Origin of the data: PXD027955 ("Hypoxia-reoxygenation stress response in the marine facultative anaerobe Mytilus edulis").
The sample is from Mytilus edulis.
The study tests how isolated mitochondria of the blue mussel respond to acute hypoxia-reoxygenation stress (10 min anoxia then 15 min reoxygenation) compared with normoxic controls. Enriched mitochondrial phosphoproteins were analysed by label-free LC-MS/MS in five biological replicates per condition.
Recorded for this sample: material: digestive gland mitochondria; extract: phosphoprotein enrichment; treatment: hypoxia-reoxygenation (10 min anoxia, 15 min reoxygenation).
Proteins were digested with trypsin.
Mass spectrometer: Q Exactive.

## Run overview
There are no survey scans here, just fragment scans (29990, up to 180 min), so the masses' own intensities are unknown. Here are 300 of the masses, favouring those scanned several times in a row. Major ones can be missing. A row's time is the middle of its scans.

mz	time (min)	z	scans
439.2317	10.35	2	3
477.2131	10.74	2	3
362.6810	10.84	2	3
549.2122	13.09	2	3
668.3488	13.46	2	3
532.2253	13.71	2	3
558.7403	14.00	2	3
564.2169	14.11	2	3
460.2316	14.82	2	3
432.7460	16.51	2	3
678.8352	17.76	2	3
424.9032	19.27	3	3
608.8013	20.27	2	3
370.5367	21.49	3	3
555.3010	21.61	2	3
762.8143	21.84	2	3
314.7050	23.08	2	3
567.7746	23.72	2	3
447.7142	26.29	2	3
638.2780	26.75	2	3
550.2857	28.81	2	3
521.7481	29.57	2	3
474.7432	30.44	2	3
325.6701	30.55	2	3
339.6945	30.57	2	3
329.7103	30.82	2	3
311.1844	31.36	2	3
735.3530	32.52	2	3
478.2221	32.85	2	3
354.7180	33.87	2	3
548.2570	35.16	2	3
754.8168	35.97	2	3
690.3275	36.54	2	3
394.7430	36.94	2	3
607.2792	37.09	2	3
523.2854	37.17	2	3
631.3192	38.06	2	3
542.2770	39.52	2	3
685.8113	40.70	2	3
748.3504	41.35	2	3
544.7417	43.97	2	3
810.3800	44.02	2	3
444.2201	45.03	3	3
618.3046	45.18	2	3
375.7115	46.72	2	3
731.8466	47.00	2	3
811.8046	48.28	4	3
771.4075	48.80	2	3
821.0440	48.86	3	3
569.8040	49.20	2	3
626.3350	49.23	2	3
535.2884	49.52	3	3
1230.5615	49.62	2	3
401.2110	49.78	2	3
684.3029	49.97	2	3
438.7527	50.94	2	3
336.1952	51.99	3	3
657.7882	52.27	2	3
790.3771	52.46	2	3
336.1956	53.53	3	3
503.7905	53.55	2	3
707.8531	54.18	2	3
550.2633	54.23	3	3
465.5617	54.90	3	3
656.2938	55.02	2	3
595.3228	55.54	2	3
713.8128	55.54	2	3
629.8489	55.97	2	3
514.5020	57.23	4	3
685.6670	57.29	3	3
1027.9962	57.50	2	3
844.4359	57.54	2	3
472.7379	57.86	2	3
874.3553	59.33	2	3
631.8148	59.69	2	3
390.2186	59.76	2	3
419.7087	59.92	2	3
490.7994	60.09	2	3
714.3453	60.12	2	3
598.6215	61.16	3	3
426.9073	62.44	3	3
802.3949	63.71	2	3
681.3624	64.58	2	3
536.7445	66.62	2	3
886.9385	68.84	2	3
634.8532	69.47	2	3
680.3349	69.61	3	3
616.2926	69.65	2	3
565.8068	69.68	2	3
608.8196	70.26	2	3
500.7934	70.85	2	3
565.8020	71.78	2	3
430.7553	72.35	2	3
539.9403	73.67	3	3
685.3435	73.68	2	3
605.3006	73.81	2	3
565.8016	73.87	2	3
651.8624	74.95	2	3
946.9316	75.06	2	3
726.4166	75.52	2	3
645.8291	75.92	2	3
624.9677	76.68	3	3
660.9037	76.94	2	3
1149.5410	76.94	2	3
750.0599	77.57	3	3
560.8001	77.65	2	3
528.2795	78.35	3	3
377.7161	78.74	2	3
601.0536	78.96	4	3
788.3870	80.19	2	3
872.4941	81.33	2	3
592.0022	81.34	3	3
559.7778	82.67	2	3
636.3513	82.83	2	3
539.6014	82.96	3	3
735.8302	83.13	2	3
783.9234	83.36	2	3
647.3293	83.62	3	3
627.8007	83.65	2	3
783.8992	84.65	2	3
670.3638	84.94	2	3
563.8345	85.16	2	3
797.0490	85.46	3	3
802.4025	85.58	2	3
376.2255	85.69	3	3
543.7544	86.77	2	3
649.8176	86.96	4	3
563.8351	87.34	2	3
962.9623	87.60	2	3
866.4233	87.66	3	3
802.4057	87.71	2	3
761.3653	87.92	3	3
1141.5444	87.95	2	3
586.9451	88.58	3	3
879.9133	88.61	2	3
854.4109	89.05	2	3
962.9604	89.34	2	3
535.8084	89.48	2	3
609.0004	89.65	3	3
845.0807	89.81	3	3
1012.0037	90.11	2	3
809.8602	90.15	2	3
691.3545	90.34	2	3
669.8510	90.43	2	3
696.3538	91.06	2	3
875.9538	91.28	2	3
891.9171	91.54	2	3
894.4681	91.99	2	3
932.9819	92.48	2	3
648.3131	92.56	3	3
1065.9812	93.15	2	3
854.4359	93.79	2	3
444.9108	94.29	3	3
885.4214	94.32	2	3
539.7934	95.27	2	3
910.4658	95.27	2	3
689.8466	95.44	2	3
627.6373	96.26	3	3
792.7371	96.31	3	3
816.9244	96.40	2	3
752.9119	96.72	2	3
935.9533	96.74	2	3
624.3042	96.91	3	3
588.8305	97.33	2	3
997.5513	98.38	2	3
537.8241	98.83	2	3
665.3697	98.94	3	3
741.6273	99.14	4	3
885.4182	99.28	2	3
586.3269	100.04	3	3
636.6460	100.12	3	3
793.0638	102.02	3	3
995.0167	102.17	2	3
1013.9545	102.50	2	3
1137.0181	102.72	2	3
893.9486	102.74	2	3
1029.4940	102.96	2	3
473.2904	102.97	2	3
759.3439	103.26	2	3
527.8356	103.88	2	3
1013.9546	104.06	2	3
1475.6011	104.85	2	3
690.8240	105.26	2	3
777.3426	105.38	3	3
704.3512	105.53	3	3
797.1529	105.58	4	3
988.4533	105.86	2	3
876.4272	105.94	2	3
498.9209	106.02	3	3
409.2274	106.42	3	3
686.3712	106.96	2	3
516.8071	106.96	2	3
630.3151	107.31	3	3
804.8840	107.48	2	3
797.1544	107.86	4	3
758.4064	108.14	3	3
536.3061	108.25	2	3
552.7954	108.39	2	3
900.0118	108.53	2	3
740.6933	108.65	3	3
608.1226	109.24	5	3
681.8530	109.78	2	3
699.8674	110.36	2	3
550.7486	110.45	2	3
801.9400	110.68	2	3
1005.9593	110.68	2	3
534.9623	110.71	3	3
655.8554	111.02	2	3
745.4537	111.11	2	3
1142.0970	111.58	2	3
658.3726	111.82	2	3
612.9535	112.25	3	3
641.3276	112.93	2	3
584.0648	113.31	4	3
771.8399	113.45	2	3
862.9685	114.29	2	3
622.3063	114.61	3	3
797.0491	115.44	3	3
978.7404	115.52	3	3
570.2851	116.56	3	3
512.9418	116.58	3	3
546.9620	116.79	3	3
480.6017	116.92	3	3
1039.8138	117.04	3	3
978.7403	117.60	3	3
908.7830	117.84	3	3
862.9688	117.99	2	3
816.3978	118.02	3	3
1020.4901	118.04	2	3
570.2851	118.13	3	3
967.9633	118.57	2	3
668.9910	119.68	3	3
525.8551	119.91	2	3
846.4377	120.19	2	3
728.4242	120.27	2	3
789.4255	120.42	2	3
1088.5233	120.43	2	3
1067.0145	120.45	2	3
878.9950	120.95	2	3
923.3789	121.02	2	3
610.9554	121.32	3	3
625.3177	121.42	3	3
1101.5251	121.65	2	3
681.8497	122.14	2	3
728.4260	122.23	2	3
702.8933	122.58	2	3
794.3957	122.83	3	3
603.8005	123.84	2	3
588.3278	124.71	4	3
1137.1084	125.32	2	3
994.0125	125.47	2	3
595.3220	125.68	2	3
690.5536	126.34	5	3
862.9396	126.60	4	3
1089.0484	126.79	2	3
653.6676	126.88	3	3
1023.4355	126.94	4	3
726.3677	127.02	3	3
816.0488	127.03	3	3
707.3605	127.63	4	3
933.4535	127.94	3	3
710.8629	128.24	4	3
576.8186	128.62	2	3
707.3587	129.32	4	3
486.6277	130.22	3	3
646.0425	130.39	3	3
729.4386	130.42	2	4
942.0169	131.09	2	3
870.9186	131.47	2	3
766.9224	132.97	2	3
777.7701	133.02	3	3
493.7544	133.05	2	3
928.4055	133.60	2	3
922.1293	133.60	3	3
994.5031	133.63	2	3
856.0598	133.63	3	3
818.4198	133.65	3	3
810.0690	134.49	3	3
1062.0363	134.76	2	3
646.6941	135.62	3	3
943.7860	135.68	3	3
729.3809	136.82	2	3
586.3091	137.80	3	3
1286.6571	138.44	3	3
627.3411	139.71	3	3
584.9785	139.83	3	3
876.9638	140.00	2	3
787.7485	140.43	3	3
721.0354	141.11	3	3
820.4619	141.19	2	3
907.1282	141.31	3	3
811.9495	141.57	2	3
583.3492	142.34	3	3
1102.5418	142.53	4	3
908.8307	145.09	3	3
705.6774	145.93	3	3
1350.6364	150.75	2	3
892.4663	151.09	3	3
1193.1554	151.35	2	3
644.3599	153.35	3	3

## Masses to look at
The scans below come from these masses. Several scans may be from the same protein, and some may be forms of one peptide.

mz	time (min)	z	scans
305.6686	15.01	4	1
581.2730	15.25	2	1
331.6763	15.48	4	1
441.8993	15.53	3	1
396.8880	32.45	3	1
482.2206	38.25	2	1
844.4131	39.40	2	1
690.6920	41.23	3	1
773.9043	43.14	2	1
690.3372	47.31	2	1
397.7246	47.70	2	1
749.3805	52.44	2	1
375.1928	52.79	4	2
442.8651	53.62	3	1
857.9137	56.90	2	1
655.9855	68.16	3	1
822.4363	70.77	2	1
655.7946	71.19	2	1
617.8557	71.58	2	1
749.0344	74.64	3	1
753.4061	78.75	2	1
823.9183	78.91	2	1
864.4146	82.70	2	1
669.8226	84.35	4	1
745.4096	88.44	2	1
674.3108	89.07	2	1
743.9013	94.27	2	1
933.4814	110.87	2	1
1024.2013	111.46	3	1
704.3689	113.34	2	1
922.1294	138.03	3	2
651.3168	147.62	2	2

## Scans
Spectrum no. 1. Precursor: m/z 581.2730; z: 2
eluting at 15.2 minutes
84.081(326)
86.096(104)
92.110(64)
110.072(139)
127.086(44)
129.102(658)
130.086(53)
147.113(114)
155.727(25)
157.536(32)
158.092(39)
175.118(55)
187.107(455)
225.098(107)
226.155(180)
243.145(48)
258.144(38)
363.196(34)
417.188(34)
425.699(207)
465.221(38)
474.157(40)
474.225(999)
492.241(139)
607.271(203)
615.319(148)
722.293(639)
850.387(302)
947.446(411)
Assignment: DVPKDDESTR
Estimated confidence: 0.99
Source protein: Uncharacterized protein (MEDL_56639, A0A8S3UQH6)
Fragment assignments: 84.081 -> immonium K-17; 158.092 -> y1-17; 175.118 -> y1; 187.107 -> a2; 226.155 -> int PK; 363.196 -> y3; 417.188 -> y7-17(2+); 425.699 -> y7(2+); 465.221 -> y8-18(2+); 474.225 -> y8(2+); 492.241 -> y4; 607.271 -> y5; 722.293 -> y6; 850.387 -> y7; 947.446 -> y8

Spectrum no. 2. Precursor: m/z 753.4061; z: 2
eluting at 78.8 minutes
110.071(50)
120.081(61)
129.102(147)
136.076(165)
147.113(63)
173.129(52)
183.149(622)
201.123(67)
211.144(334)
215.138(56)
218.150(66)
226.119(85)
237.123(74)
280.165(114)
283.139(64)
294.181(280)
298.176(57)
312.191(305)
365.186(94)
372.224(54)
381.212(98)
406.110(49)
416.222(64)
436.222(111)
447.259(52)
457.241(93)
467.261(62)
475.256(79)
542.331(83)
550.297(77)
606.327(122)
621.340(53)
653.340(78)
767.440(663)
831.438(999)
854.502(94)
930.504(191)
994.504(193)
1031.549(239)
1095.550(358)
Assignment: LSPITYPQGLAM(ox)AK
Estimated confidence: 0.99
Source protein: RAC1 (MEDL_20068, A0A8S3RD06)
Fragment assignments: 129.102 -> y1-18; 136.076 -> immonium Y; 147.113 -> y1; 173.129 -> a2; 201.123 -> b2; 218.150 -> y2; 280.165 -> b3-18; 283.139 -> int PQG; 294.181 -> int PIT-18; 298.176 -> b3; 312.191 -> int PIT; 365.186 -> y3; 372.224 -> y4-64; 416.222 -> y8(2+); 436.222 -> y4; 467.261 -> int PQGLA; 475.256 -> int PITY; 542.331 -> y6-64; 606.327 -> y6; 653.340 -> y12(2+); 767.440 -> y8-64; 831.438 -> y8; 930.504 -> y9-64; 994.504 -> y9; 1031.549 -> y10-64; 1095.550 -> y10

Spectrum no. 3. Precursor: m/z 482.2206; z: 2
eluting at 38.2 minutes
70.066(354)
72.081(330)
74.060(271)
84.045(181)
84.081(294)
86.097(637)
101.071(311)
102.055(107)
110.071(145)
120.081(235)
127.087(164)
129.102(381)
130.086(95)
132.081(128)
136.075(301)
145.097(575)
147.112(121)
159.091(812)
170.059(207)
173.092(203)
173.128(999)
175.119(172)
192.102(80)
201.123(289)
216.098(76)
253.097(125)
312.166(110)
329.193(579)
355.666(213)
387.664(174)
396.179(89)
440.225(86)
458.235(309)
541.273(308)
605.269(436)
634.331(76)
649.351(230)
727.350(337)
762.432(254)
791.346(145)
Assignment: TAWM(ox)EPGR
Estimated confidence: 0.99
Source protein: PrlC (MEDL_37954, A0A8S3SVN8)
Fragment assignments: 70.066 -> immonium P; 74.060 -> a1; 84.045 -> immonium E-18; 102.055 -> immonium E; 145.097 -> a2; 159.091 -> immonium W; 173.092 -> b2; 175.119 -> y1; 312.166 -> y3-17; 329.193 -> y3; 387.664 -> y6-17(2+); 396.179 -> y6(2+); 440.225 -> y4-18; 458.235 -> y4; 541.273 -> y5-64; 605.269 -> y5; 727.350 -> y6-64; 791.346 -> y6

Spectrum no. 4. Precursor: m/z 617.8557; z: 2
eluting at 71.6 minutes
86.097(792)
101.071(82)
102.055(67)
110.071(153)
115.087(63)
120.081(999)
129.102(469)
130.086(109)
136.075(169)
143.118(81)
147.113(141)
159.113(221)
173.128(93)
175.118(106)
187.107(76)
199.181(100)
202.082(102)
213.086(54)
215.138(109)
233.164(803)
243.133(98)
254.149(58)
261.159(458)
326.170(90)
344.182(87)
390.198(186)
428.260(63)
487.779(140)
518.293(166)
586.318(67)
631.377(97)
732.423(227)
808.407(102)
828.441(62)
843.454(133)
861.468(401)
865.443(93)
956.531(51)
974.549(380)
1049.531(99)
Assignment: FLIETLKNEK
Estimated confidence: 0.99
Source protein: Uncharacterized protein (MEDL_56639, A0A8S3UQH6)
Fragment assignments: 86.097 -> immonium L/I; 102.055 -> immonium E; 120.081 -> immonium F; 129.102 -> y1-18; 130.086 -> y1-17; 147.113 -> y1; 215.138 -> int TL; 233.164 -> a2; 243.133 -> int IE; 261.159 -> b2; 326.170 -> int IET-18; 344.182 -> int IET; 390.198 -> y3; 487.779 -> y8(2+); 518.293 -> y4; 586.318 -> b5-18; 631.377 -> y5; 732.423 -> y6; 843.454 -> y7-18; 861.468 -> y7; 974.549 -> y8

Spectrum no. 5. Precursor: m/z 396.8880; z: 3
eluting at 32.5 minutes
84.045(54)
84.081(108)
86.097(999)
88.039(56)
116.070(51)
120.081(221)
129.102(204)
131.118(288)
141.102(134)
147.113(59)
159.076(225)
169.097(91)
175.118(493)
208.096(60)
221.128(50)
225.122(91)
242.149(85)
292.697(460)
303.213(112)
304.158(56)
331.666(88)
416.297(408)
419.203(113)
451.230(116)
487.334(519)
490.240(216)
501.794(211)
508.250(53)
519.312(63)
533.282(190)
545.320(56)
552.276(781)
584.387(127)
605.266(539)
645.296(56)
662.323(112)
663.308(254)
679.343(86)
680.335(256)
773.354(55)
Assignment: unknown

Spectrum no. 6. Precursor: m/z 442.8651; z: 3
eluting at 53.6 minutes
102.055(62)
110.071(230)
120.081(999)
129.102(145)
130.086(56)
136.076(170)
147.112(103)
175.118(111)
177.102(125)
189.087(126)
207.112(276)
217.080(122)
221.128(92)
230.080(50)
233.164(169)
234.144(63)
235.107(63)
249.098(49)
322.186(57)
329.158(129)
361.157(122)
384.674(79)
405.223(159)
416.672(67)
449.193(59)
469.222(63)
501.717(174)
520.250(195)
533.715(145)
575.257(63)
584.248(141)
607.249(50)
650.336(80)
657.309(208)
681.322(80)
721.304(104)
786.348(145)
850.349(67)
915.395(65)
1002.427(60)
Assignment: IFSEEHDM(ox)FR
Estimated confidence: 0.99
Source protein: Long-chain specific acyl-CoA dehydrogenase, mitochondrial (MEDL_44626, A0A8S3TNH9)
Fragment assignments: 102.055 -> immonium E; 110.071 -> immonium H; 120.081 -> immonium F; 175.118 -> y1; 189.087 -> int SE-28; 207.112 -> int FS-28; 217.080 -> int SE; 233.164 -> a2; 235.107 -> int FS; 322.186 -> y2; 329.158 -> y5-64(2+); 361.157 -> y5(2+); 405.223 -> y3-64; 416.672 -> y6-18(2+); 469.222 -> y3; 501.717 -> y8-64(2+); 520.250 -> y4-64; 533.715 -> y8(2+); 584.248 -> y4; 607.249 -> y9(2+); 657.309 -> y5-64; 721.304 -> y5; 786.348 -> y6-64; 850.349 -> y6; 915.395 -> y7-64; 1002.427 -> y8-64

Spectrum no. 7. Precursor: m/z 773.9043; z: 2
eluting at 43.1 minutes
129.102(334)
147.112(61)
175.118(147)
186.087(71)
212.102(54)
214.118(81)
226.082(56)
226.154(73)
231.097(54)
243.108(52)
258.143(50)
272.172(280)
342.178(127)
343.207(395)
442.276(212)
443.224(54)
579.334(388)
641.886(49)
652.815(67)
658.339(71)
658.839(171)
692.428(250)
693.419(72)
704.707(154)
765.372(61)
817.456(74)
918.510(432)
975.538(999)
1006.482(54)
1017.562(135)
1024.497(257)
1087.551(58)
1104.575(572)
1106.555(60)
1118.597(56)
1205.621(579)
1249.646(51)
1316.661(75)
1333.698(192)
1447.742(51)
Assignment: VNQTEGPELHVAPR
Estimated confidence: 0.99
Source protein: APH1 (MEDL_11523, A0A8S3QPT2)
Fragment assignments: 175.118 -> y1; 214.118 -> b2; 231.097 -> int TE; 243.108 -> int NQ; 272.172 -> y2; 342.178 -> b3; 343.207 -> y3; 442.276 -> y4; 443.224 -> b4; 579.334 -> y5; 658.339 -> y12-18(2+); 658.839 -> y12-17(2+); 692.428 -> y6; 918.510 -> y8; 975.538 -> y9; 1087.551 -> y10-17; 1104.575 -> y10; 1205.621 -> y11; 1316.661 -> y12-17; 1333.698 -> y12; 1447.742 -> y13

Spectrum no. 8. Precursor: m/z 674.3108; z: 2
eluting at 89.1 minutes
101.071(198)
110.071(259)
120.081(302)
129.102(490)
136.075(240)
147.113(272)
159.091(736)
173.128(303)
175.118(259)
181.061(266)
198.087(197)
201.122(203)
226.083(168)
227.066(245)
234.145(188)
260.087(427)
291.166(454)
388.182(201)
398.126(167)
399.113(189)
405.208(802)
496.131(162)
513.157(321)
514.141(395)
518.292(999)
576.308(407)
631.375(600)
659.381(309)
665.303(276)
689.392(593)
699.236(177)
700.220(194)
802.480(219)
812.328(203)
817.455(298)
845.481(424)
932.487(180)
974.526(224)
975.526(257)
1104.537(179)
Assignment: QDGDDWILNGSK
Estimated confidence: 0.99
Source protein: Long-chain specific acyl-CoA dehydrogenase, mitochondrial (MEDL_44626, A0A8S3TNH9)
Fragment assignments: 101.071 -> a1; 129.102 -> y1-18; 147.113 -> y1; 159.091 -> immonium W; 226.083 -> b2-18; 227.066 -> b2-17; 234.145 -> y2; 291.166 -> y3; 388.182 -> y4-17; 398.126 -> b4-18; 399.113 -> b4-17; 405.208 -> y4; 513.157 -> b5-18; 514.141 -> b5-17; 518.292 -> y5; 631.375 -> y6; 665.303 -> precursor-18(2+); 699.236 -> b6-18; 700.220 -> b6-17; 817.455 -> y7; 932.487 -> y8; 1104.537 -> y10

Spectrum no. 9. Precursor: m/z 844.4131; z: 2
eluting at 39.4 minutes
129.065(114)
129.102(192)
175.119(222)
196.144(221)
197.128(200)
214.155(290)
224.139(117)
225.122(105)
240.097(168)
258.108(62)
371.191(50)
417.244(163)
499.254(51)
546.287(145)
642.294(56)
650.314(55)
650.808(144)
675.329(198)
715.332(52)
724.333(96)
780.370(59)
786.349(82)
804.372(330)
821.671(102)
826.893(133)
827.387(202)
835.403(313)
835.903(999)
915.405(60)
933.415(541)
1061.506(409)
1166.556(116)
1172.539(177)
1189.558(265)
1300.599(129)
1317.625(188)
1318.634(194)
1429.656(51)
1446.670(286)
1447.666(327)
Assignment: QIEQQKEEEELER
Estimated confidence: 0.99
Source protein: FAF2 (MEDL_60695, A0A8S3UX99)
Fragment assignments: 175.119 -> y1; 214.155 -> a2; 224.139 -> b2-18; 225.122 -> b2-17; 240.097 -> int EQ-18; 258.108 -> int EQ; 371.191 -> b3; 417.244 -> y3; 499.254 -> b4; 546.287 -> y4; 650.314 -> y10-18(2+); 650.808 -> y10-17(2+); 675.329 -> y5; 715.332 -> y11-17(2+); 780.370 -> y12(2+); 804.372 -> y6; 835.403 -> precursor-18(2+); 835.903 -> precursor-17(2+); 915.405 -> y7-18; 933.415 -> y7; 1061.506 -> y8; 1172.539 -> y9-17; 1189.558 -> y9; 1300.599 -> y10-17; 1317.625 -> y10; 1318.634 -> y10 isotope; 1429.656 -> y11-17; 1446.670 -> y11; 1447.666 -> y11 isotope

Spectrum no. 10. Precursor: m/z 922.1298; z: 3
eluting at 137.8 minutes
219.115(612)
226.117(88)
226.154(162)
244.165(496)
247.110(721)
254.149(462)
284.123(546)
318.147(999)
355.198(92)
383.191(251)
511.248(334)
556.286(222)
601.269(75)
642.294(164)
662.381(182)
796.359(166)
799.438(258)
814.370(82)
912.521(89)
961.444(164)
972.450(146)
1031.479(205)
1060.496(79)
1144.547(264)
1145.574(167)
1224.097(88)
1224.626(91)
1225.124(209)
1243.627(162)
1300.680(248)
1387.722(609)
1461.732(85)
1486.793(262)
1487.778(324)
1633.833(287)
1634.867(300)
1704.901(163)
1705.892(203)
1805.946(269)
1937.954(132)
Assignment: M(ox)VAPADVQMTAFVSSSDVLHSFALPK
Estimated confidence: 0.99
Source protein: Cytochrome c oxidase subunit 2 (COII, Q00227)
Fragment assignments: 219.115 -> a2; 226.154 -> y2-18; 244.165 -> y2; 247.110 -> b2; 254.149 -> b3-64; 284.123 -> int PAD; 318.147 -> b3; 383.191 -> int PADV; 511.248 -> int PADVQ; 601.269 -> b6; 642.294 -> int PADVQM; 662.381 -> y6; 799.438 -> y7; 912.521 -> y8; 1060.496 -> b10; 1224.097 -> y23(2+); 1300.680 -> y12; 1387.722 -> y13; 1486.793 -> y14; 1633.833 -> y15; 1704.901 -> y16; 1705.892 -> y16 isotope; 1805.946 -> y17

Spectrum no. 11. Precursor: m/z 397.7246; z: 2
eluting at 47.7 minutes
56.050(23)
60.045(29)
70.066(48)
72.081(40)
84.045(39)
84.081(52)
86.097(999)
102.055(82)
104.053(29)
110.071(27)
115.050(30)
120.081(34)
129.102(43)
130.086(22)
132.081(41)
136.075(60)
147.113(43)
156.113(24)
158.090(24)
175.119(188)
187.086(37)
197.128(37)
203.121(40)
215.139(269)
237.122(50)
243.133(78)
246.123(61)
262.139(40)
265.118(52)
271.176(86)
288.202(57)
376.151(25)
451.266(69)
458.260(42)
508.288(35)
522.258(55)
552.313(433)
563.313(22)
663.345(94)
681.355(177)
Assignment: not identified

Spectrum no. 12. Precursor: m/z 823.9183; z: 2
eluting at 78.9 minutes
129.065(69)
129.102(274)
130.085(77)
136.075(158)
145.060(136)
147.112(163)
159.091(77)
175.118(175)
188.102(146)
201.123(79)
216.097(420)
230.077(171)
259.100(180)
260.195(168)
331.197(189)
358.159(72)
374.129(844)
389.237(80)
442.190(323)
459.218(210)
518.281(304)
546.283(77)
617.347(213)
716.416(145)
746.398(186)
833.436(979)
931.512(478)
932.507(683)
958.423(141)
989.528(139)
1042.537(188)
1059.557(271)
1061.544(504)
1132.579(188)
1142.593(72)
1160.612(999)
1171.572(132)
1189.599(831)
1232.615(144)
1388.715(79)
Assignment: SGNDITQSQVVEELK
Estimated confidence: 0.99
Source protein: CD109 (MEDL_27544, A0A8S3RZA6)
Fragment assignments: 129.102 -> y1-18; 130.085 -> y1-17; 145.060 -> b2; 147.112 -> y1; 188.102 -> int QS-28; 216.097 -> int QS; 230.077 -> int ND; 259.100 -> b3; 260.195 -> y2; 358.159 -> int VEE; 374.129 -> b4; 389.237 -> y3; 518.281 -> y4; 617.347 -> y5; 716.416 -> y6; 931.512 -> y8; 1042.537 -> y9-17; 1059.557 -> y9; 1142.593 -> y10-18; 1160.612 -> y10; 1388.715 -> y12

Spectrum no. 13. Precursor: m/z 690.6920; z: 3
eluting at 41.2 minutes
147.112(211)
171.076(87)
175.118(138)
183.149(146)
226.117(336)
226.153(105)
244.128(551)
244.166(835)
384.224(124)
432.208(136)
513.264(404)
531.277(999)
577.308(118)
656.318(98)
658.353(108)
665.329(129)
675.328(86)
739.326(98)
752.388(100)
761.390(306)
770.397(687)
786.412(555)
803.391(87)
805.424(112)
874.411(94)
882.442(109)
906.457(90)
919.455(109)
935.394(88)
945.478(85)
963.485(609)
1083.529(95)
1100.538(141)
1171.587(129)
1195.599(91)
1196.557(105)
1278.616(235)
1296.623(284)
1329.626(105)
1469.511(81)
Assignment: STDKVPIGTAHGTFQQGTPK
Estimated confidence: 0.99
Source protein: CD109 (MEDL_27544, A0A8S3RZA6)
Fragment assignments: 147.112 -> y1; 171.076 -> b2-18; 226.153 -> y2-18; 244.128 -> int DK; 244.166 -> y2; 384.224 -> y4-18; 432.208 -> b4; 513.264 -> b5-18; 531.277 -> b5; 577.308 -> int PIGTAH; 656.318 -> y13-18(2+); 658.353 -> y6; 665.329 -> y13(2+); 761.390 -> y15-18(2+); 770.397 -> y15(2+); 805.424 -> y7; 882.442 -> b9-17; 906.457 -> y8; 945.478 -> y9-18; 963.485 -> y9; 1083.529 -> y10-17; 1100.538 -> y10; 1171.587 -> y11

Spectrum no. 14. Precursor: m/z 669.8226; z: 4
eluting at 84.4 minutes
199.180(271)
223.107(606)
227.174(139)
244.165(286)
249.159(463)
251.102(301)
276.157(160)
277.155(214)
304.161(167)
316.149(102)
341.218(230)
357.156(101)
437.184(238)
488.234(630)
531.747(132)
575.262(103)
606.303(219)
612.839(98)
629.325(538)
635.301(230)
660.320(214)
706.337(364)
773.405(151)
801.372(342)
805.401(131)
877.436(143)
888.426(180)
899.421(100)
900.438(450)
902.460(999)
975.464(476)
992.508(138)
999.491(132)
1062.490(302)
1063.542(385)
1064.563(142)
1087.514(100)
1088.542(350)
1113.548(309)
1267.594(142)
Assignment: no confident match
A peptide near this m/z would explain some peaks: IINVVGDPIDER (2+), giving 227.174 -> b2; 304.161 -> y2; 341.218 -> b3; 629.325 -> y5; 801.372 -> y7; 900.438 -> y8; 1113.548 -> y10

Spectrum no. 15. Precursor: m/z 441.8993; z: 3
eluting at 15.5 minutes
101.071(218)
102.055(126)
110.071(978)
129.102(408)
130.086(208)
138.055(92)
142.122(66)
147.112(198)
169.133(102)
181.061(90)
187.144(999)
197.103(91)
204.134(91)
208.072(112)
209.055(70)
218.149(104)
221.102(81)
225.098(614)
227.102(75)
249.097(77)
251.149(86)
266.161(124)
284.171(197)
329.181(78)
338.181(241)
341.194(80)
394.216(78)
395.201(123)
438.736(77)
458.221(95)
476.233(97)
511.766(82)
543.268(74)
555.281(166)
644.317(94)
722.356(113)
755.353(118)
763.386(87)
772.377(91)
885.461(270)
Assignment: TLSHLQTMQHK
Estimated confidence: 0.99
Source protein: Long-chain specific acyl-CoA dehydrogenase, mitochondrial (MEDL_44626, A0A8S3TNH9)
Fragment assignments: 101.071 -> immonium Q; 110.071 -> immonium H; 129.102 -> y1-18; 130.086 -> y1-17; 147.112 -> y1; 187.144 -> a2; 197.103 -> int SH-28; 225.098 -> int SH; 251.149 -> int HL; 266.161 -> y2-18; 284.171 -> y2; 338.181 -> int LSH; 394.216 -> y3-18; 395.201 -> y3-17; 511.766 -> y8(2+); 543.268 -> y4; 555.281 -> y9(2+); 644.317 -> y5; 755.353 -> y6-17; 772.377 -> y6; 885.461 -> y7

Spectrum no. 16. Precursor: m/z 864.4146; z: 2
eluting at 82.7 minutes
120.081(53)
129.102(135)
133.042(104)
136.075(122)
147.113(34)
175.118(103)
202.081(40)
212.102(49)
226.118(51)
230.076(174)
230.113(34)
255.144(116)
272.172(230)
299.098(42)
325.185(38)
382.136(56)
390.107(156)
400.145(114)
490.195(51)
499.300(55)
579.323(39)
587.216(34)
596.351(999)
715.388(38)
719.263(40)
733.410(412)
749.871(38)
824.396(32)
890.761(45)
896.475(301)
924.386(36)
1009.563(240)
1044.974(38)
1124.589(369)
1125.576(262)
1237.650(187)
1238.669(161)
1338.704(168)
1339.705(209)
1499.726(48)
Assignment: NDC(cam)TLDLYHPNIPR
Estimated confidence: 0.99
Source protein: PCME (MEDL_7284, A0A8S3QC97)
Fragment assignments: 133.042 -> immonium C(cam); 136.075 -> immonium Y; 175.118 -> y1; 202.081 -> a2; 212.102 -> int PN; 230.076 -> b2; 255.144 -> y2-17; 272.172 -> y2; 325.185 -> int PNI; 390.107 -> b3; 490.195 -> int DC(cam)TL; 499.300 -> y4; 579.323 -> y5-17; 587.216 -> b5-17; 596.351 -> y5; 719.263 -> b6; 733.410 -> y6; 749.871 -> y12(2+); 896.475 -> y7; 1009.563 -> y8; 1124.589 -> y9; 1237.650 -> y10; 1338.704 -> y11; 1339.705 -> y11 isotope

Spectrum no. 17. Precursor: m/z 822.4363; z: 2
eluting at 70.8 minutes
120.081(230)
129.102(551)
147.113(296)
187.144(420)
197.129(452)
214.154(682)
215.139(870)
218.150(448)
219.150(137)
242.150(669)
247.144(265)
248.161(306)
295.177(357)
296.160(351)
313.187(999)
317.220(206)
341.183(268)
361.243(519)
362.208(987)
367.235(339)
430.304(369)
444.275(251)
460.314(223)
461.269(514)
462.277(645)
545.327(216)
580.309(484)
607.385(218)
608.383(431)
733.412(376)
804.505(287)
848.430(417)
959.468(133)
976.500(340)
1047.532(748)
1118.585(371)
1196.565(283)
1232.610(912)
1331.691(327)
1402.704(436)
Assignment: QLAVNAAQDSTDLVAK
Estimated confidence: 0.99
Source protein: T-complex protein 1 subunit alpha (MEDL_11912, A0A8S3QQ85)
Fragment assignments: 129.102 -> y1-18; 147.113 -> y1; 214.154 -> a2; 218.150 -> y2; 242.150 -> b2; 295.177 -> b3-18; 296.160 -> b3-17; 313.187 -> b3; 317.220 -> y3; 430.304 -> y4; 545.327 -> y5; 580.309 -> b6-17; 733.412 -> y7; 848.430 -> y8; 959.468 -> y9-17; 976.500 -> y9; 1047.532 -> y10; 1118.585 -> y11; 1196.565 -> b12-18; 1232.610 -> y12; 1331.691 -> y13; 1402.704 -> y14

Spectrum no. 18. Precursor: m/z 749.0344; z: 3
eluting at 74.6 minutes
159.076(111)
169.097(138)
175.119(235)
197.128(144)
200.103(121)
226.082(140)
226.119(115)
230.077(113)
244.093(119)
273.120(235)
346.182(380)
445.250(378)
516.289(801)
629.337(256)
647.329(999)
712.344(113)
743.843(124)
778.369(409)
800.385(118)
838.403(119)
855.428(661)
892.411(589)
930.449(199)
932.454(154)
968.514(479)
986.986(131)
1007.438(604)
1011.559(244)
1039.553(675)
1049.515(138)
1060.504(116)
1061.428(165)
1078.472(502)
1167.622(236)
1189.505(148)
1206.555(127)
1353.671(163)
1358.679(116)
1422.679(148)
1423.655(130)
Assignment: TGNLSRPEIAQADNMMAVGNR
Estimated confidence: 0.99
Source protein: Long-chain specific acyl-CoA dehydrogenase, mitochondrial (MEDL_44626, A0A8S3TNH9)
Fragment assignments: 159.076 -> b2; 175.119 -> y1; 200.103 -> int AQ; 230.077 -> int DN; 273.120 -> b3; 346.182 -> y3; 445.250 -> y4; 516.289 -> y5; 629.337 -> b6; 647.329 -> y6; 778.369 -> y7; 838.403 -> b8-17; 855.428 -> b8; 892.411 -> y8; 930.449 -> y17(2+); 968.514 -> b9; 986.986 -> y18(2+); 1007.438 -> y9; 1011.559 -> a10; 1039.553 -> b10; 1078.472 -> y10; 1167.622 -> b11; 1189.505 -> y11-17; 1353.671 -> b13

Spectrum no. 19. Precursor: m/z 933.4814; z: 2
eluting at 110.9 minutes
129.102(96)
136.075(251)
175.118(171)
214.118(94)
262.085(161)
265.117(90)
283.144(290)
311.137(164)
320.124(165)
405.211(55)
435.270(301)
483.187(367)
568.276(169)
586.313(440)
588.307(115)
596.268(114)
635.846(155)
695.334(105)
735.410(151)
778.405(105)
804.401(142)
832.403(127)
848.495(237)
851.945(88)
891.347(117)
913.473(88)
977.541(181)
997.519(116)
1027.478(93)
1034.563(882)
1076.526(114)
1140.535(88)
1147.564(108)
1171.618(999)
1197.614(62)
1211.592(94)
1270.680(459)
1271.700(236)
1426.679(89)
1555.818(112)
Assignment: YFGDIVHGELGKDLFR
Estimated confidence: 0.99
Source protein: Cytochrome c oxidase subunit 2 (COII, Q00227)
Fragment assignments: 136.075 -> immonium Y; 175.118 -> y1; 283.144 -> a2; 311.137 -> b2; 320.124 -> int FGD; 435.270 -> y3; 483.187 -> b4; 568.276 -> a5; 586.313 -> y10(2+); 596.268 -> b5; 635.846 -> y11(2+); 695.334 -> b6; 735.410 -> y6; 778.405 -> y14(2+); 804.401 -> a7; 832.403 -> b7; 848.495 -> y7; 851.945 -> y15(2+); 977.541 -> y8; 1034.563 -> y9; 1171.618 -> y10; 1270.680 -> y11; 1555.818 -> y14

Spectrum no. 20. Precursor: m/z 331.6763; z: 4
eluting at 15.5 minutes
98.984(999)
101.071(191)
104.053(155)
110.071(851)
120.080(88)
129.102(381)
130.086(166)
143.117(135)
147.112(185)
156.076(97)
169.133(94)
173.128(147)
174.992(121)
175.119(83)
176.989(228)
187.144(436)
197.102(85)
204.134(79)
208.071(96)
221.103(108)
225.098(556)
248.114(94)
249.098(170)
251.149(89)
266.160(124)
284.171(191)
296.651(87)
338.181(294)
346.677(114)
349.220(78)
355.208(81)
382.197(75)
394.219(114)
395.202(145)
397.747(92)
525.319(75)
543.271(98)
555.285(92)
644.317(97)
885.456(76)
The same neutral mass as scan 15, at another charge and at about the same time. The peaks in common include that scan's y1, y2, y4, y5, y7 and y9(2+).
Assignment: TLSHLQTMQHK
Estimated confidence: 0.99
Source protein: Long-chain specific acyl-CoA dehydrogenase, mitochondrial (MEDL_44626, A0A8S3TNH9)
Fragment assignments: 101.071 -> immonium Q; 104.053 -> immonium M; 110.071 -> immonium H; 129.102 -> y1-18; 130.086 -> y1-17; 147.112 -> y1; 187.144 -> a2; 266.160 -> y2-18; 284.171 -> y2; 338.181 -> int LSH; 394.219 -> y3-18; 395.202 -> y3-17; 543.271 -> y4; 555.285 -> y9(2+); 644.317 -> y5; 885.456 -> y7

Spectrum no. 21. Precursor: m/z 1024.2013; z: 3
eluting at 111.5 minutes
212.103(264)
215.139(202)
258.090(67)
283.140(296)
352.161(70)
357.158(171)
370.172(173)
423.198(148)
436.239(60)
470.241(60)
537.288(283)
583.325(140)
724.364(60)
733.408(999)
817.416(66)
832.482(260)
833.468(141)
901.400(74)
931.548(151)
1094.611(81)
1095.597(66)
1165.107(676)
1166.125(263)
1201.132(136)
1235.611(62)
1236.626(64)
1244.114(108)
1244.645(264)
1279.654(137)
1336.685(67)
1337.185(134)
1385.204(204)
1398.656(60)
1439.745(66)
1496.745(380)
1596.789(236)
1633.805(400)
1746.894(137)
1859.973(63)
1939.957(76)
Assignment: TLSPNASAPC(cam)VLLLHGTEDYVVPVTSTTK
Estimated confidence: 0.99
Source protein: PCME (MEDL_7284, A0A8S3QC97)
Fragment assignments: 212.103 -> int PN; 215.139 -> b2; 258.090 -> int PC(cam); 283.140 -> int PNA; 357.158 -> int PC(cam)V; 370.172 -> int SPNA; 436.239 -> y4; 470.241 -> int PC(cam)VL; 537.288 -> y5; 583.325 -> int PC(cam)VLL; 724.364 -> b8-18; 733.408 -> y7; 817.416 -> y15(2+); 832.482 -> y8; 931.548 -> y9; 1094.611 -> y10; 1165.107 -> y21(2+); 1235.611 -> y23-17(2+); 1279.654 -> y24(2+); 1336.685 -> y25(2+); 1337.185 -> y25(2+) isotope; 1385.204 -> y26(2+); 1439.745 -> y13; 1496.745 -> y14; 1633.805 -> y15; 1746.894 -> y16; 1859.973 -> y17

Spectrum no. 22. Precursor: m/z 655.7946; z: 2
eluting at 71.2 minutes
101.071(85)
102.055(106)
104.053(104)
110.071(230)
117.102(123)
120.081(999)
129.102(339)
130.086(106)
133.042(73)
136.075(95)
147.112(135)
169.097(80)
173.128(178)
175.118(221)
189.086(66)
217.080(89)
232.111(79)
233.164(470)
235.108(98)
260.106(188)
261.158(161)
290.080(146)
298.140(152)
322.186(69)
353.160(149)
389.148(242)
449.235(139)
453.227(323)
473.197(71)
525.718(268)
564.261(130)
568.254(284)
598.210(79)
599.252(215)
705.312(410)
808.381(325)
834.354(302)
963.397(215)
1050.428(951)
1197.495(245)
Compared with scan 6, the neutral mass is about 16.00 Da lighter. Shared peaks include that scan's y1 and y2. Shifted by that mass, divided by the ion's charge: that scan's y3 to 453.227, y4 to 568.254, y5 to 705.312, y5(2+) to 353.160, y6 to 834.354.
Assignment: IFSEEHDMFR
Estimated confidence: 0.99
Source protein: Long-chain specific acyl-CoA dehydrogenase, mitochondrial (MEDL_44626, A0A8S3TNH9)
Fragment assignments: 102.055 -> immonium E; 104.053 -> immonium M; 110.071 -> immonium H; 120.081 -> immonium F; 175.118 -> y1; 189.086 -> int SE-28; 217.080 -> int SE; 233.164 -> a2; 235.108 -> int FS; 261.158 -> b2; 322.186 -> y2; 353.160 -> y5(2+); 453.227 -> y3; 473.197 -> y7-18(2+); 525.718 -> y8(2+); 568.254 -> y4; 599.252 -> y9(2+); 705.312 -> y5; 834.354 -> y6; 963.397 -> y7; 1050.428 -> y8; 1197.495 -> y9

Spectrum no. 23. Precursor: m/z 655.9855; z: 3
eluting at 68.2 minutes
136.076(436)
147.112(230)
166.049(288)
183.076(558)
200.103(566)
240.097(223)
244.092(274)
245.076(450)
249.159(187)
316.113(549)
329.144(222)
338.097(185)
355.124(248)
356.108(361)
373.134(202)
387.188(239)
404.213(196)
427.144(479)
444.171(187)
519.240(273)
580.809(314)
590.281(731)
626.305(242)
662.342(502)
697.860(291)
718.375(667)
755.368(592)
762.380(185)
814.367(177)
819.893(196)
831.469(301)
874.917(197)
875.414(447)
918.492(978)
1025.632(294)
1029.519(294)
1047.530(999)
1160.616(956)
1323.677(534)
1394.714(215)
Assignment: AQQDEAYLESLKADQEK
Estimated confidence: 0.99
Source protein: FAF2 (MEDL_60695, A0A8S3UX99)
Fragment assignments: 136.076 -> immonium Y; 147.112 -> y1; 183.076 -> b2-17; 200.103 -> b2; 244.092 -> int QD; 245.076 -> int DE; 316.113 -> int DEA; 355.124 -> int QDE-18; 373.134 -> int QDE; 387.188 -> y3-17; 404.213 -> y3; 444.171 -> int QDEA; 519.240 -> y4; 580.809 -> y10(2+); 590.281 -> y5; 662.342 -> y11(2+); 697.860 -> y12(2+); 718.375 -> y6; 762.380 -> y13(2+); 819.893 -> y14(2+); 874.917 -> y15-18(2+); 875.414 -> y15-17(2+); 918.492 -> y8; 1029.519 -> y9-18; 1047.530 -> y9; 1160.616 -> y10; 1323.677 -> y11; 1394.714 -> y12

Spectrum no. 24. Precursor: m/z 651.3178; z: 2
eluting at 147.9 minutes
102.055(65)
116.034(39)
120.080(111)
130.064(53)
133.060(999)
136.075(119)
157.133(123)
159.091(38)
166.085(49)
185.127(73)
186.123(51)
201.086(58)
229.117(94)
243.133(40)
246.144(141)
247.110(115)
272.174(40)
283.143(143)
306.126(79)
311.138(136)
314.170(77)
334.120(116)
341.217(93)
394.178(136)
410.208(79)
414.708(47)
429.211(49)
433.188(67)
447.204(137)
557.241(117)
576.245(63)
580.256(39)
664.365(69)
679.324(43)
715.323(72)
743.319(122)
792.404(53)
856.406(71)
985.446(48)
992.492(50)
Assignment: YFVM(ox)WLEALN
Estimated confidence: 0.99
Source protein: Cytochrome c oxidase subunit 2 (COII, Q00227)
Fragment assignments: 102.055 -> immonium E; 116.034 -> y1-17; 120.080 -> immonium F; 133.060 -> y1; 136.075 -> immonium Y; 157.133 -> int AL-28; 159.091 -> immonium W; 185.127 -> int AL; 201.086 -> int EA; 229.117 -> y2-17; 243.133 -> int LE; 246.144 -> y2; 247.110 -> int VM(ox); 283.143 -> a2; 306.126 -> int M(ox)W-28; 311.138 -> b2; 314.170 -> int LEA; 334.120 -> int M(ox)W; 394.178 -> int FVM(ox); 410.208 -> b3; 429.211 -> int WLE; 433.188 -> int VM(ox)W; 447.204 -> int M(ox)WL; 557.241 -> b4; 576.245 -> int M(ox)WLE; 580.256 -> int FVM(ox)W; 679.324 -> b5-64; 715.323 -> a5; 743.319 -> b5; 792.404 -> b6-64; 856.406 -> b6; 985.446 -> b7

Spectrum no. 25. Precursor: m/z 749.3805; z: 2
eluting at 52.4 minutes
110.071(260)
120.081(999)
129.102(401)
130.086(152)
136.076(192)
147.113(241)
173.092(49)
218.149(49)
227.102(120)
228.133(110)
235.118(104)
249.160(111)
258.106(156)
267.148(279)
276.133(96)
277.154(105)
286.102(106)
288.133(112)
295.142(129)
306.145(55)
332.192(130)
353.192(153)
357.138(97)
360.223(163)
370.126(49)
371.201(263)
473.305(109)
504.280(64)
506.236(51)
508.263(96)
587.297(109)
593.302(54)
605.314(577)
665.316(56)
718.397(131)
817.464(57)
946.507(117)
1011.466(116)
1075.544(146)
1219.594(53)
Assignment: FFQEEVLPHHSK
Estimated confidence: 0.99
Source protein: Long-chain specific acyl-CoA dehydrogenase, mitochondrial (MEDL_44626, A0A8S3TNH9)
Fragment assignments: 110.071 -> immonium H; 120.081 -> immonium F; 129.102 -> y1-18; 130.086 -> y1-17; 147.113 -> y1; 235.118 -> int PH; 258.106 -> int QE; 267.148 -> a2; 276.133 -> int FQ; 295.142 -> b2; 353.192 -> y3-18; 371.201 -> y3; 508.263 -> y4; 587.297 -> y5-18; 593.302 -> y10-18(2+); 605.314 -> y5; 718.397 -> y6; 817.464 -> y7; 946.507 -> y8; 1075.544 -> y9

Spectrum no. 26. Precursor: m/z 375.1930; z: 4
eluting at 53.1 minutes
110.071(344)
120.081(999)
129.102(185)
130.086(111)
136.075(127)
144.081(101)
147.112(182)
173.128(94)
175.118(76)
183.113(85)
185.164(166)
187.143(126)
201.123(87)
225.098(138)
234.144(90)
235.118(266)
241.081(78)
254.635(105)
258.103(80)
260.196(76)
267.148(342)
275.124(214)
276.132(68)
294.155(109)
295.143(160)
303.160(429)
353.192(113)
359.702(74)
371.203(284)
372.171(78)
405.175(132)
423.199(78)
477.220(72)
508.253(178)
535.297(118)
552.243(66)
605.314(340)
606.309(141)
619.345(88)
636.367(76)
Same neutral mass as scan 25, at another charge. Shared peaks include scan 25's b2, y1, y3 and y5.
Assignment: FFQEEVLPHHSK
Estimated confidence: 0.99
Source protein: Long-chain specific acyl-CoA dehydrogenase, mitochondrial (MEDL_44626, A0A8S3TNH9)
Fragment assignments: 110.071 -> immonium H; 120.081 -> immonium F; 129.102 -> y1-18; 130.086 -> y1-17; 147.112 -> y1; 225.098 -> int HS; 234.144 -> y2; 235.118 -> int PH; 254.635 -> y4(2+); 267.148 -> a2; 275.124 -> int HH; 276.132 -> int FQ; 294.155 -> y5-18(2+); 295.143 -> b2; 303.160 -> y5(2+); 353.192 -> y3-18; 359.702 -> y6(2+); 371.203 -> y3; 405.175 -> int FQE; 423.199 -> b3; 552.243 -> b4; 605.314 -> y5

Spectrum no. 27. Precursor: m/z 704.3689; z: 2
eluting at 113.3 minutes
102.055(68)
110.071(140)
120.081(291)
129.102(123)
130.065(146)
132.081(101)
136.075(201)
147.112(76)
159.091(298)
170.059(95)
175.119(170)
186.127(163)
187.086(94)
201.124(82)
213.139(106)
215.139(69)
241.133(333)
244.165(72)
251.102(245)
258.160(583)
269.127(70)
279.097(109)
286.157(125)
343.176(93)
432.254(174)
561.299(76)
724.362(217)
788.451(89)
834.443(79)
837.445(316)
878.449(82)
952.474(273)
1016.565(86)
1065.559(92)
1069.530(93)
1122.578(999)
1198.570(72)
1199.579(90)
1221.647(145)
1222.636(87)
Assignment: WVGLDLYEGTVR
Estimated confidence: 0.99
Source protein: T-complex protein 1 subunit alpha (MEDL_11912, A0A8S3QQ85)
Fragment assignments: 102.055 -> immonium E; 136.075 -> immonium Y; 159.091 -> immonium W; 175.119 -> y1; 201.124 -> int TV; 258.160 -> a2; 286.157 -> b2; 343.176 -> b3; 432.254 -> y4; 561.299 -> y5; 724.362 -> y6; 837.445 -> y7; 952.474 -> y8; 1065.559 -> y9; 1122.578 -> y10; 1221.647 -> y11

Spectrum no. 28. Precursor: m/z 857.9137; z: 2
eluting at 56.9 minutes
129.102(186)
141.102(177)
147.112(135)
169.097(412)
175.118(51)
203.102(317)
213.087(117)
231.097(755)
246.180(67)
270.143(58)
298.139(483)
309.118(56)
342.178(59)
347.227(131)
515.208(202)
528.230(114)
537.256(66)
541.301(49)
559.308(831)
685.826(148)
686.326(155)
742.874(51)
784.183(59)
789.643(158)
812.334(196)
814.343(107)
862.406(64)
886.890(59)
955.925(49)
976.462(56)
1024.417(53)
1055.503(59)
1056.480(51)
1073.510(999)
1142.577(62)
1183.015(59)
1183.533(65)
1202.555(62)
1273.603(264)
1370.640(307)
Assignment: TEIPAEPNSTDPDTVK with an M+1 precursor
Estimated confidence: 0.99
Source protein: FAF2 (MEDL_60695, A0A8S3UX99)
Fragment assignments: 129.102 -> y1-18; 141.102 -> int PA-28; 147.112 -> y1; 169.097 -> int PA; 203.102 -> a2; 213.087 -> b2-18; 231.097 -> b2; 246.180 -> y2; 298.139 -> int PAE; 347.227 -> y3; 515.208 -> int PNSTD; 537.256 -> y10(2+); 541.301 -> y5-18; 559.308 -> y5; 685.826 -> y13(2+); 686.326 -> y13(2+) isotope; 862.406 -> y8; 976.462 -> y9; 1055.503 -> y10-18; 1056.480 -> y10-17; 1073.510 -> y10; 1202.555 -> y11; 1273.603 -> y12; 1370.640 -> y13

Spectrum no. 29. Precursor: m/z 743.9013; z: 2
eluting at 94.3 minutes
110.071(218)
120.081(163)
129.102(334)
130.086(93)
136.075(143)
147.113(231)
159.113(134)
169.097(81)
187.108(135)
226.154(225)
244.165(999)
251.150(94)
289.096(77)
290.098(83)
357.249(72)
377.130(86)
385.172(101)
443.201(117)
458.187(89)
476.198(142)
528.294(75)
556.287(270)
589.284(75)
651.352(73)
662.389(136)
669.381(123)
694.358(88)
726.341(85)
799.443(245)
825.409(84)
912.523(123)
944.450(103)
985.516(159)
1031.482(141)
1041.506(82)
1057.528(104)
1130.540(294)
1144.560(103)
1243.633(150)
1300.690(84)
Relative to scan 10, the neutral mass is about 1277.58 Da lighter. The peaks in common include scan 10's y2, y6, y7, y8 and y12.
Assignment: VSSSDVLHSFALPK
Estimated confidence: 0.99
Source protein: Cytochrome c oxidase subunit 2 (COII, Q00227)
Fragment assignments: 110.071 -> immonium H; 120.081 -> immonium F; 129.102 -> y1-18; 130.086 -> y1-17; 147.113 -> y1; 159.113 -> a2; 169.097 -> b2-18; 187.108 -> b2; 226.154 -> y2-18; 244.165 -> y2; 251.150 -> int LH; 290.098 -> int SSD; 357.249 -> y3; 377.130 -> int SSSD; 443.201 -> int HSFA; 458.187 -> b5-18; 476.198 -> b5; 662.389 -> y6; 694.358 -> y13(2+); 799.443 -> y7; 825.409 -> b8; 912.523 -> y8; 1041.506 -> b10-18; 1130.540 -> b11; 1243.633 -> b12; 1300.690 -> y12

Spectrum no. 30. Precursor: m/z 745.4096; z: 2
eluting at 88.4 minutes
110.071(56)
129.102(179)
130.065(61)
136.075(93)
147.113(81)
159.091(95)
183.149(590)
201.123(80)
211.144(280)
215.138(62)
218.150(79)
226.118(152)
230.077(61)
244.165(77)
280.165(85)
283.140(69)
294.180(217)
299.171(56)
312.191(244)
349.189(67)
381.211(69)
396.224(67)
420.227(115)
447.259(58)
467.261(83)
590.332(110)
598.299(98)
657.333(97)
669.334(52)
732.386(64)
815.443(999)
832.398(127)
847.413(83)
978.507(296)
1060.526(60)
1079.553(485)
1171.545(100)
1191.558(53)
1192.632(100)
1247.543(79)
Relative to scan 2, this peptide measures about 15.99 Da lighter. Shared peaks include that scan's b2, y1 and y2. Moved by the same mass: scan 2's y3 to 349.189, y4 to 420.227, y6 to 590.332, y8 to 815.443, y9 to 978.507.
Assignment: LSPITYPQGLAMAK
Estimated confidence: 0.99
Source protein: RAC1 (MEDL_20068, A0A8S3RD06)
Fragment assignments: 129.102 -> y1-18; 136.075 -> immonium Y; 147.113 -> y1; 183.149 -> int PI-28; 201.123 -> b2; 211.144 -> int PI; 215.138 -> int IT; 218.150 -> y2; 226.118 -> int PQ; 280.165 -> b3-18; 283.140 -> int PQG; 294.180 -> int PIT-18; 299.171 -> int QGL; 312.191 -> int PIT; 349.189 -> y3; 396.224 -> int PQGL; 420.227 -> y4; 467.261 -> int PQGLA; 590.332 -> y6; 598.299 -> int PQGLAM; 815.443 -> y8; 978.507 -> y9; 1079.553 -> y10; 1192.632 -> y11

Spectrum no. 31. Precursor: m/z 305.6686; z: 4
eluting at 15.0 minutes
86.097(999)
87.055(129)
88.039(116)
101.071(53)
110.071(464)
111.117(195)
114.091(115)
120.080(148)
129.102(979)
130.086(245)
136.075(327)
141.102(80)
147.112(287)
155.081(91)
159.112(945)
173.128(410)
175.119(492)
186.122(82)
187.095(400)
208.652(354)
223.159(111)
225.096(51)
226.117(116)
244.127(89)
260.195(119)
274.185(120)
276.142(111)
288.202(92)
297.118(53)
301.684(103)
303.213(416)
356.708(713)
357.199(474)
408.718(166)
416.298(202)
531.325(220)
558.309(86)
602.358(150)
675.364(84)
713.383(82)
Assignment: SLDKTDDGKLK
Estimated confidence: 0.90
Source protein: THOP1 (MEDL_68203, A0A8S3VGP3)
Fragment assignments: 86.097 -> immonium L/I; 88.039 -> immonium D; 129.102 -> y1-18; 130.086 -> y1-17; 147.112 -> y1; 173.128 -> a2; 223.159 -> y4(2+); 260.195 -> y2; 558.309 -> y10-17(2+); 675.364 -> y6

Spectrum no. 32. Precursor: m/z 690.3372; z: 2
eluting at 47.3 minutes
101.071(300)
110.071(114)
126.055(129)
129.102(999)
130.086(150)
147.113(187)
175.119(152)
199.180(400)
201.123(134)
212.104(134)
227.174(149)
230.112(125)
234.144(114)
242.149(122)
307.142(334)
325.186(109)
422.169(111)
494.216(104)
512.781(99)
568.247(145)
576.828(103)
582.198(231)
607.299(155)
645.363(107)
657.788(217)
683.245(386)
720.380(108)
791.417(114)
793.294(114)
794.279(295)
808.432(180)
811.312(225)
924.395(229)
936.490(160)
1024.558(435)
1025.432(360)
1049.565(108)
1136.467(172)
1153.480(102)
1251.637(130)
Assignment: ILQTIQTC(cam)DC(cam)K
Estimated confidence: 0.99
Source protein: Glutamyl-tRNA(Gln) amidotransferase subunit B, mitochondrial (MEDL_56748, A0A8S3UUA2)
Fragment assignments: 101.071 -> immonium Q; 129.102 -> y1-18; 130.086 -> y1-17; 147.113 -> y1; 199.180 -> a2; 212.104 -> int QT-18; 227.174 -> b2; 230.112 -> int QT; 242.149 -> int LQ; 307.142 -> y2; 422.169 -> y3; 568.247 -> y9-18(2+); 582.198 -> y4; 683.245 -> y5; 793.294 -> y6-18; 794.279 -> y6-17; 811.312 -> y6; 924.395 -> y7; 1025.432 -> y8; 1136.467 -> y9-17; 1153.480 -> y9

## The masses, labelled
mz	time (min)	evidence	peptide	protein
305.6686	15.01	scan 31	SLDKTDDGKLK	THOP1 (A0A8S3VGP3)
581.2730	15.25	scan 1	DVPKDDESTR	Uncharacterized protein (A0A8S3UQH6)
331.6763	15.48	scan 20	TLSHLQTMQHK	Long-chain specific acyl-CoA dehydrogenase, mitochondrial (A0A8S3TNH9)
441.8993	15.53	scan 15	TLSHLQTMQHK	Long-chain specific acyl-CoA dehydrogenase, mitochondrial (A0A8S3TNH9)
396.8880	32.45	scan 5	unassigned	-
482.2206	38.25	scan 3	TAWM(ox)EPGR	PrlC (A0A8S3SVN8)
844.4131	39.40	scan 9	QIEQQKEEEELER	FAF2 (A0A8S3UX99)
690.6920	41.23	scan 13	STDKVPIGTAHGTFQQGTPK	CD109 (A0A8S3RZA6)
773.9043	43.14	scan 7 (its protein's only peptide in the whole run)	VNQTEGPELHVAPR	APH1 (A0A8S3QPT2) (rests on one peptide)
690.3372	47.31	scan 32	ILQTIQTC(cam)DC(cam)K	Glutamyl-tRNA(Gln) amidotransferase subunit B, mitochondrial (A0A8S3UUA2)
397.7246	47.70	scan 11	unassigned	-
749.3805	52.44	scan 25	FFQEEVLPHHSK	Long-chain specific acyl-CoA dehydrogenase, mitochondrial (A0A8S3TNH9)
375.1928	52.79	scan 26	FFQEEVLPHHSK	Long-chain specific acyl-CoA dehydrogenase, mitochondrial (A0A8S3TNH9)
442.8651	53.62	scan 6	IFSEEHDM(ox)FR	Long-chain specific acyl-CoA dehydrogenase, mitochondrial (A0A8S3TNH9)
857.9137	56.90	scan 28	TEIPAEPNSTDPDTVK with an M+1 precursor	FAF2 (A0A8S3UX99)
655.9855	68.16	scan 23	AQQDEAYLESLKADQEK	FAF2 (A0A8S3UX99)
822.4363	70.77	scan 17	QLAVNAAQDSTDLVAK	T-complex protein 1 subunit alpha (A0A8S3QQ85)
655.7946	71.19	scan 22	IFSEEHDMFR	Long-chain specific acyl-CoA dehydrogenase, mitochondrial (A0A8S3TNH9)
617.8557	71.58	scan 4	FLIETLKNEK	Uncharacterized protein (A0A8S3UQH6)
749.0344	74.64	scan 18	TGNLSRPEIAQADNMMAVGNR	Long-chain specific acyl-CoA dehydrogenase, mitochondrial (A0A8S3TNH9)
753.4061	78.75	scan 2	LSPITYPQGLAM(ox)AK	RAC1 (A0A8S3RD06)
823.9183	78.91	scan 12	SGNDITQSQVVEELK	CD109 (A0A8S3RZA6)
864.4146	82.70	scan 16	NDC(cam)TLDLYHPNIPR	PCME (A0A8S3QC97)
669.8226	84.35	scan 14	unassigned	-
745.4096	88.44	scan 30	LSPITYPQGLAMAK	RAC1 (A0A8S3RD06)
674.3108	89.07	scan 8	QDGDDWILNGSK	Long-chain specific acyl-CoA dehydrogenase, mitochondrial (A0A8S3TNH9)
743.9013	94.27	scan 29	VSSSDVLHSFALPK	COII
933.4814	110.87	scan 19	YFGDIVHGELGKDLFR	COII
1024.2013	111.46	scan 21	TLSPNASAPC(cam)VLLLHGTEDYVVPVTSTTK	PCME (A0A8S3QC97)
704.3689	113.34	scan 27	WVGLDLYEGTVR	T-complex protein 1 subunit alpha (A0A8S3QQ85)
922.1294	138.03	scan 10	M(ox)VAPADVQMTAFVSSSDVLHSFALPK	COII
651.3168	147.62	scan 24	YFVM(ox)WLEALN	COII

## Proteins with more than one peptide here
- Scans 1 and 4: 2 peptides of Uncharacterized protein (MEDL_56639, A0A8S3UQH6). These scans cover residues 18-27 and 67-76 of its 794 residues.
- Scans 6, 8, 15, 18, 20, 22, 25 and 26: 5 peptides of Long-chain specific acyl-CoA dehydrogenase, mitochondrial (MEDL_44626, A0A8S3TNH9). These scans cover residues 37-57, 59-68, 74-85, 197-208 and 330-340 of its 436 residues.
- Scans 9, 23 and 28: 3 peptides of FAF2 (MEDL_60695, A0A8S3UX99). These scans cover residues 292-308, 321-333 and 349-364 of its 445 residues.
- Scans 10, 19, 24 and 29: 4 peptides of Cytochrome c oxidase subunit 2 (COII, Q00227). These scans cover residues 8-23, 157-182 and 233-242 of its 242 residues.
- Scans 12 and 13: 2 peptides of CD109 (MEDL_27544, A0A8S3RZA6). These scans cover residues 55-74 and 591-605 of its 752 residues.
- Scans 16 and 21: 2 peptides of PCME (MEDL_7284, A0A8S3QC97). These scans cover residues 128-141 and 456-484 of its 547 residues.
- Scans 17 and 27: 2 peptides of T-complex protein 1 subunit alpha (MEDL_11912, A0A8S3QQ85). These scans cover residues 454-469 and 488-499 of its 558 residues.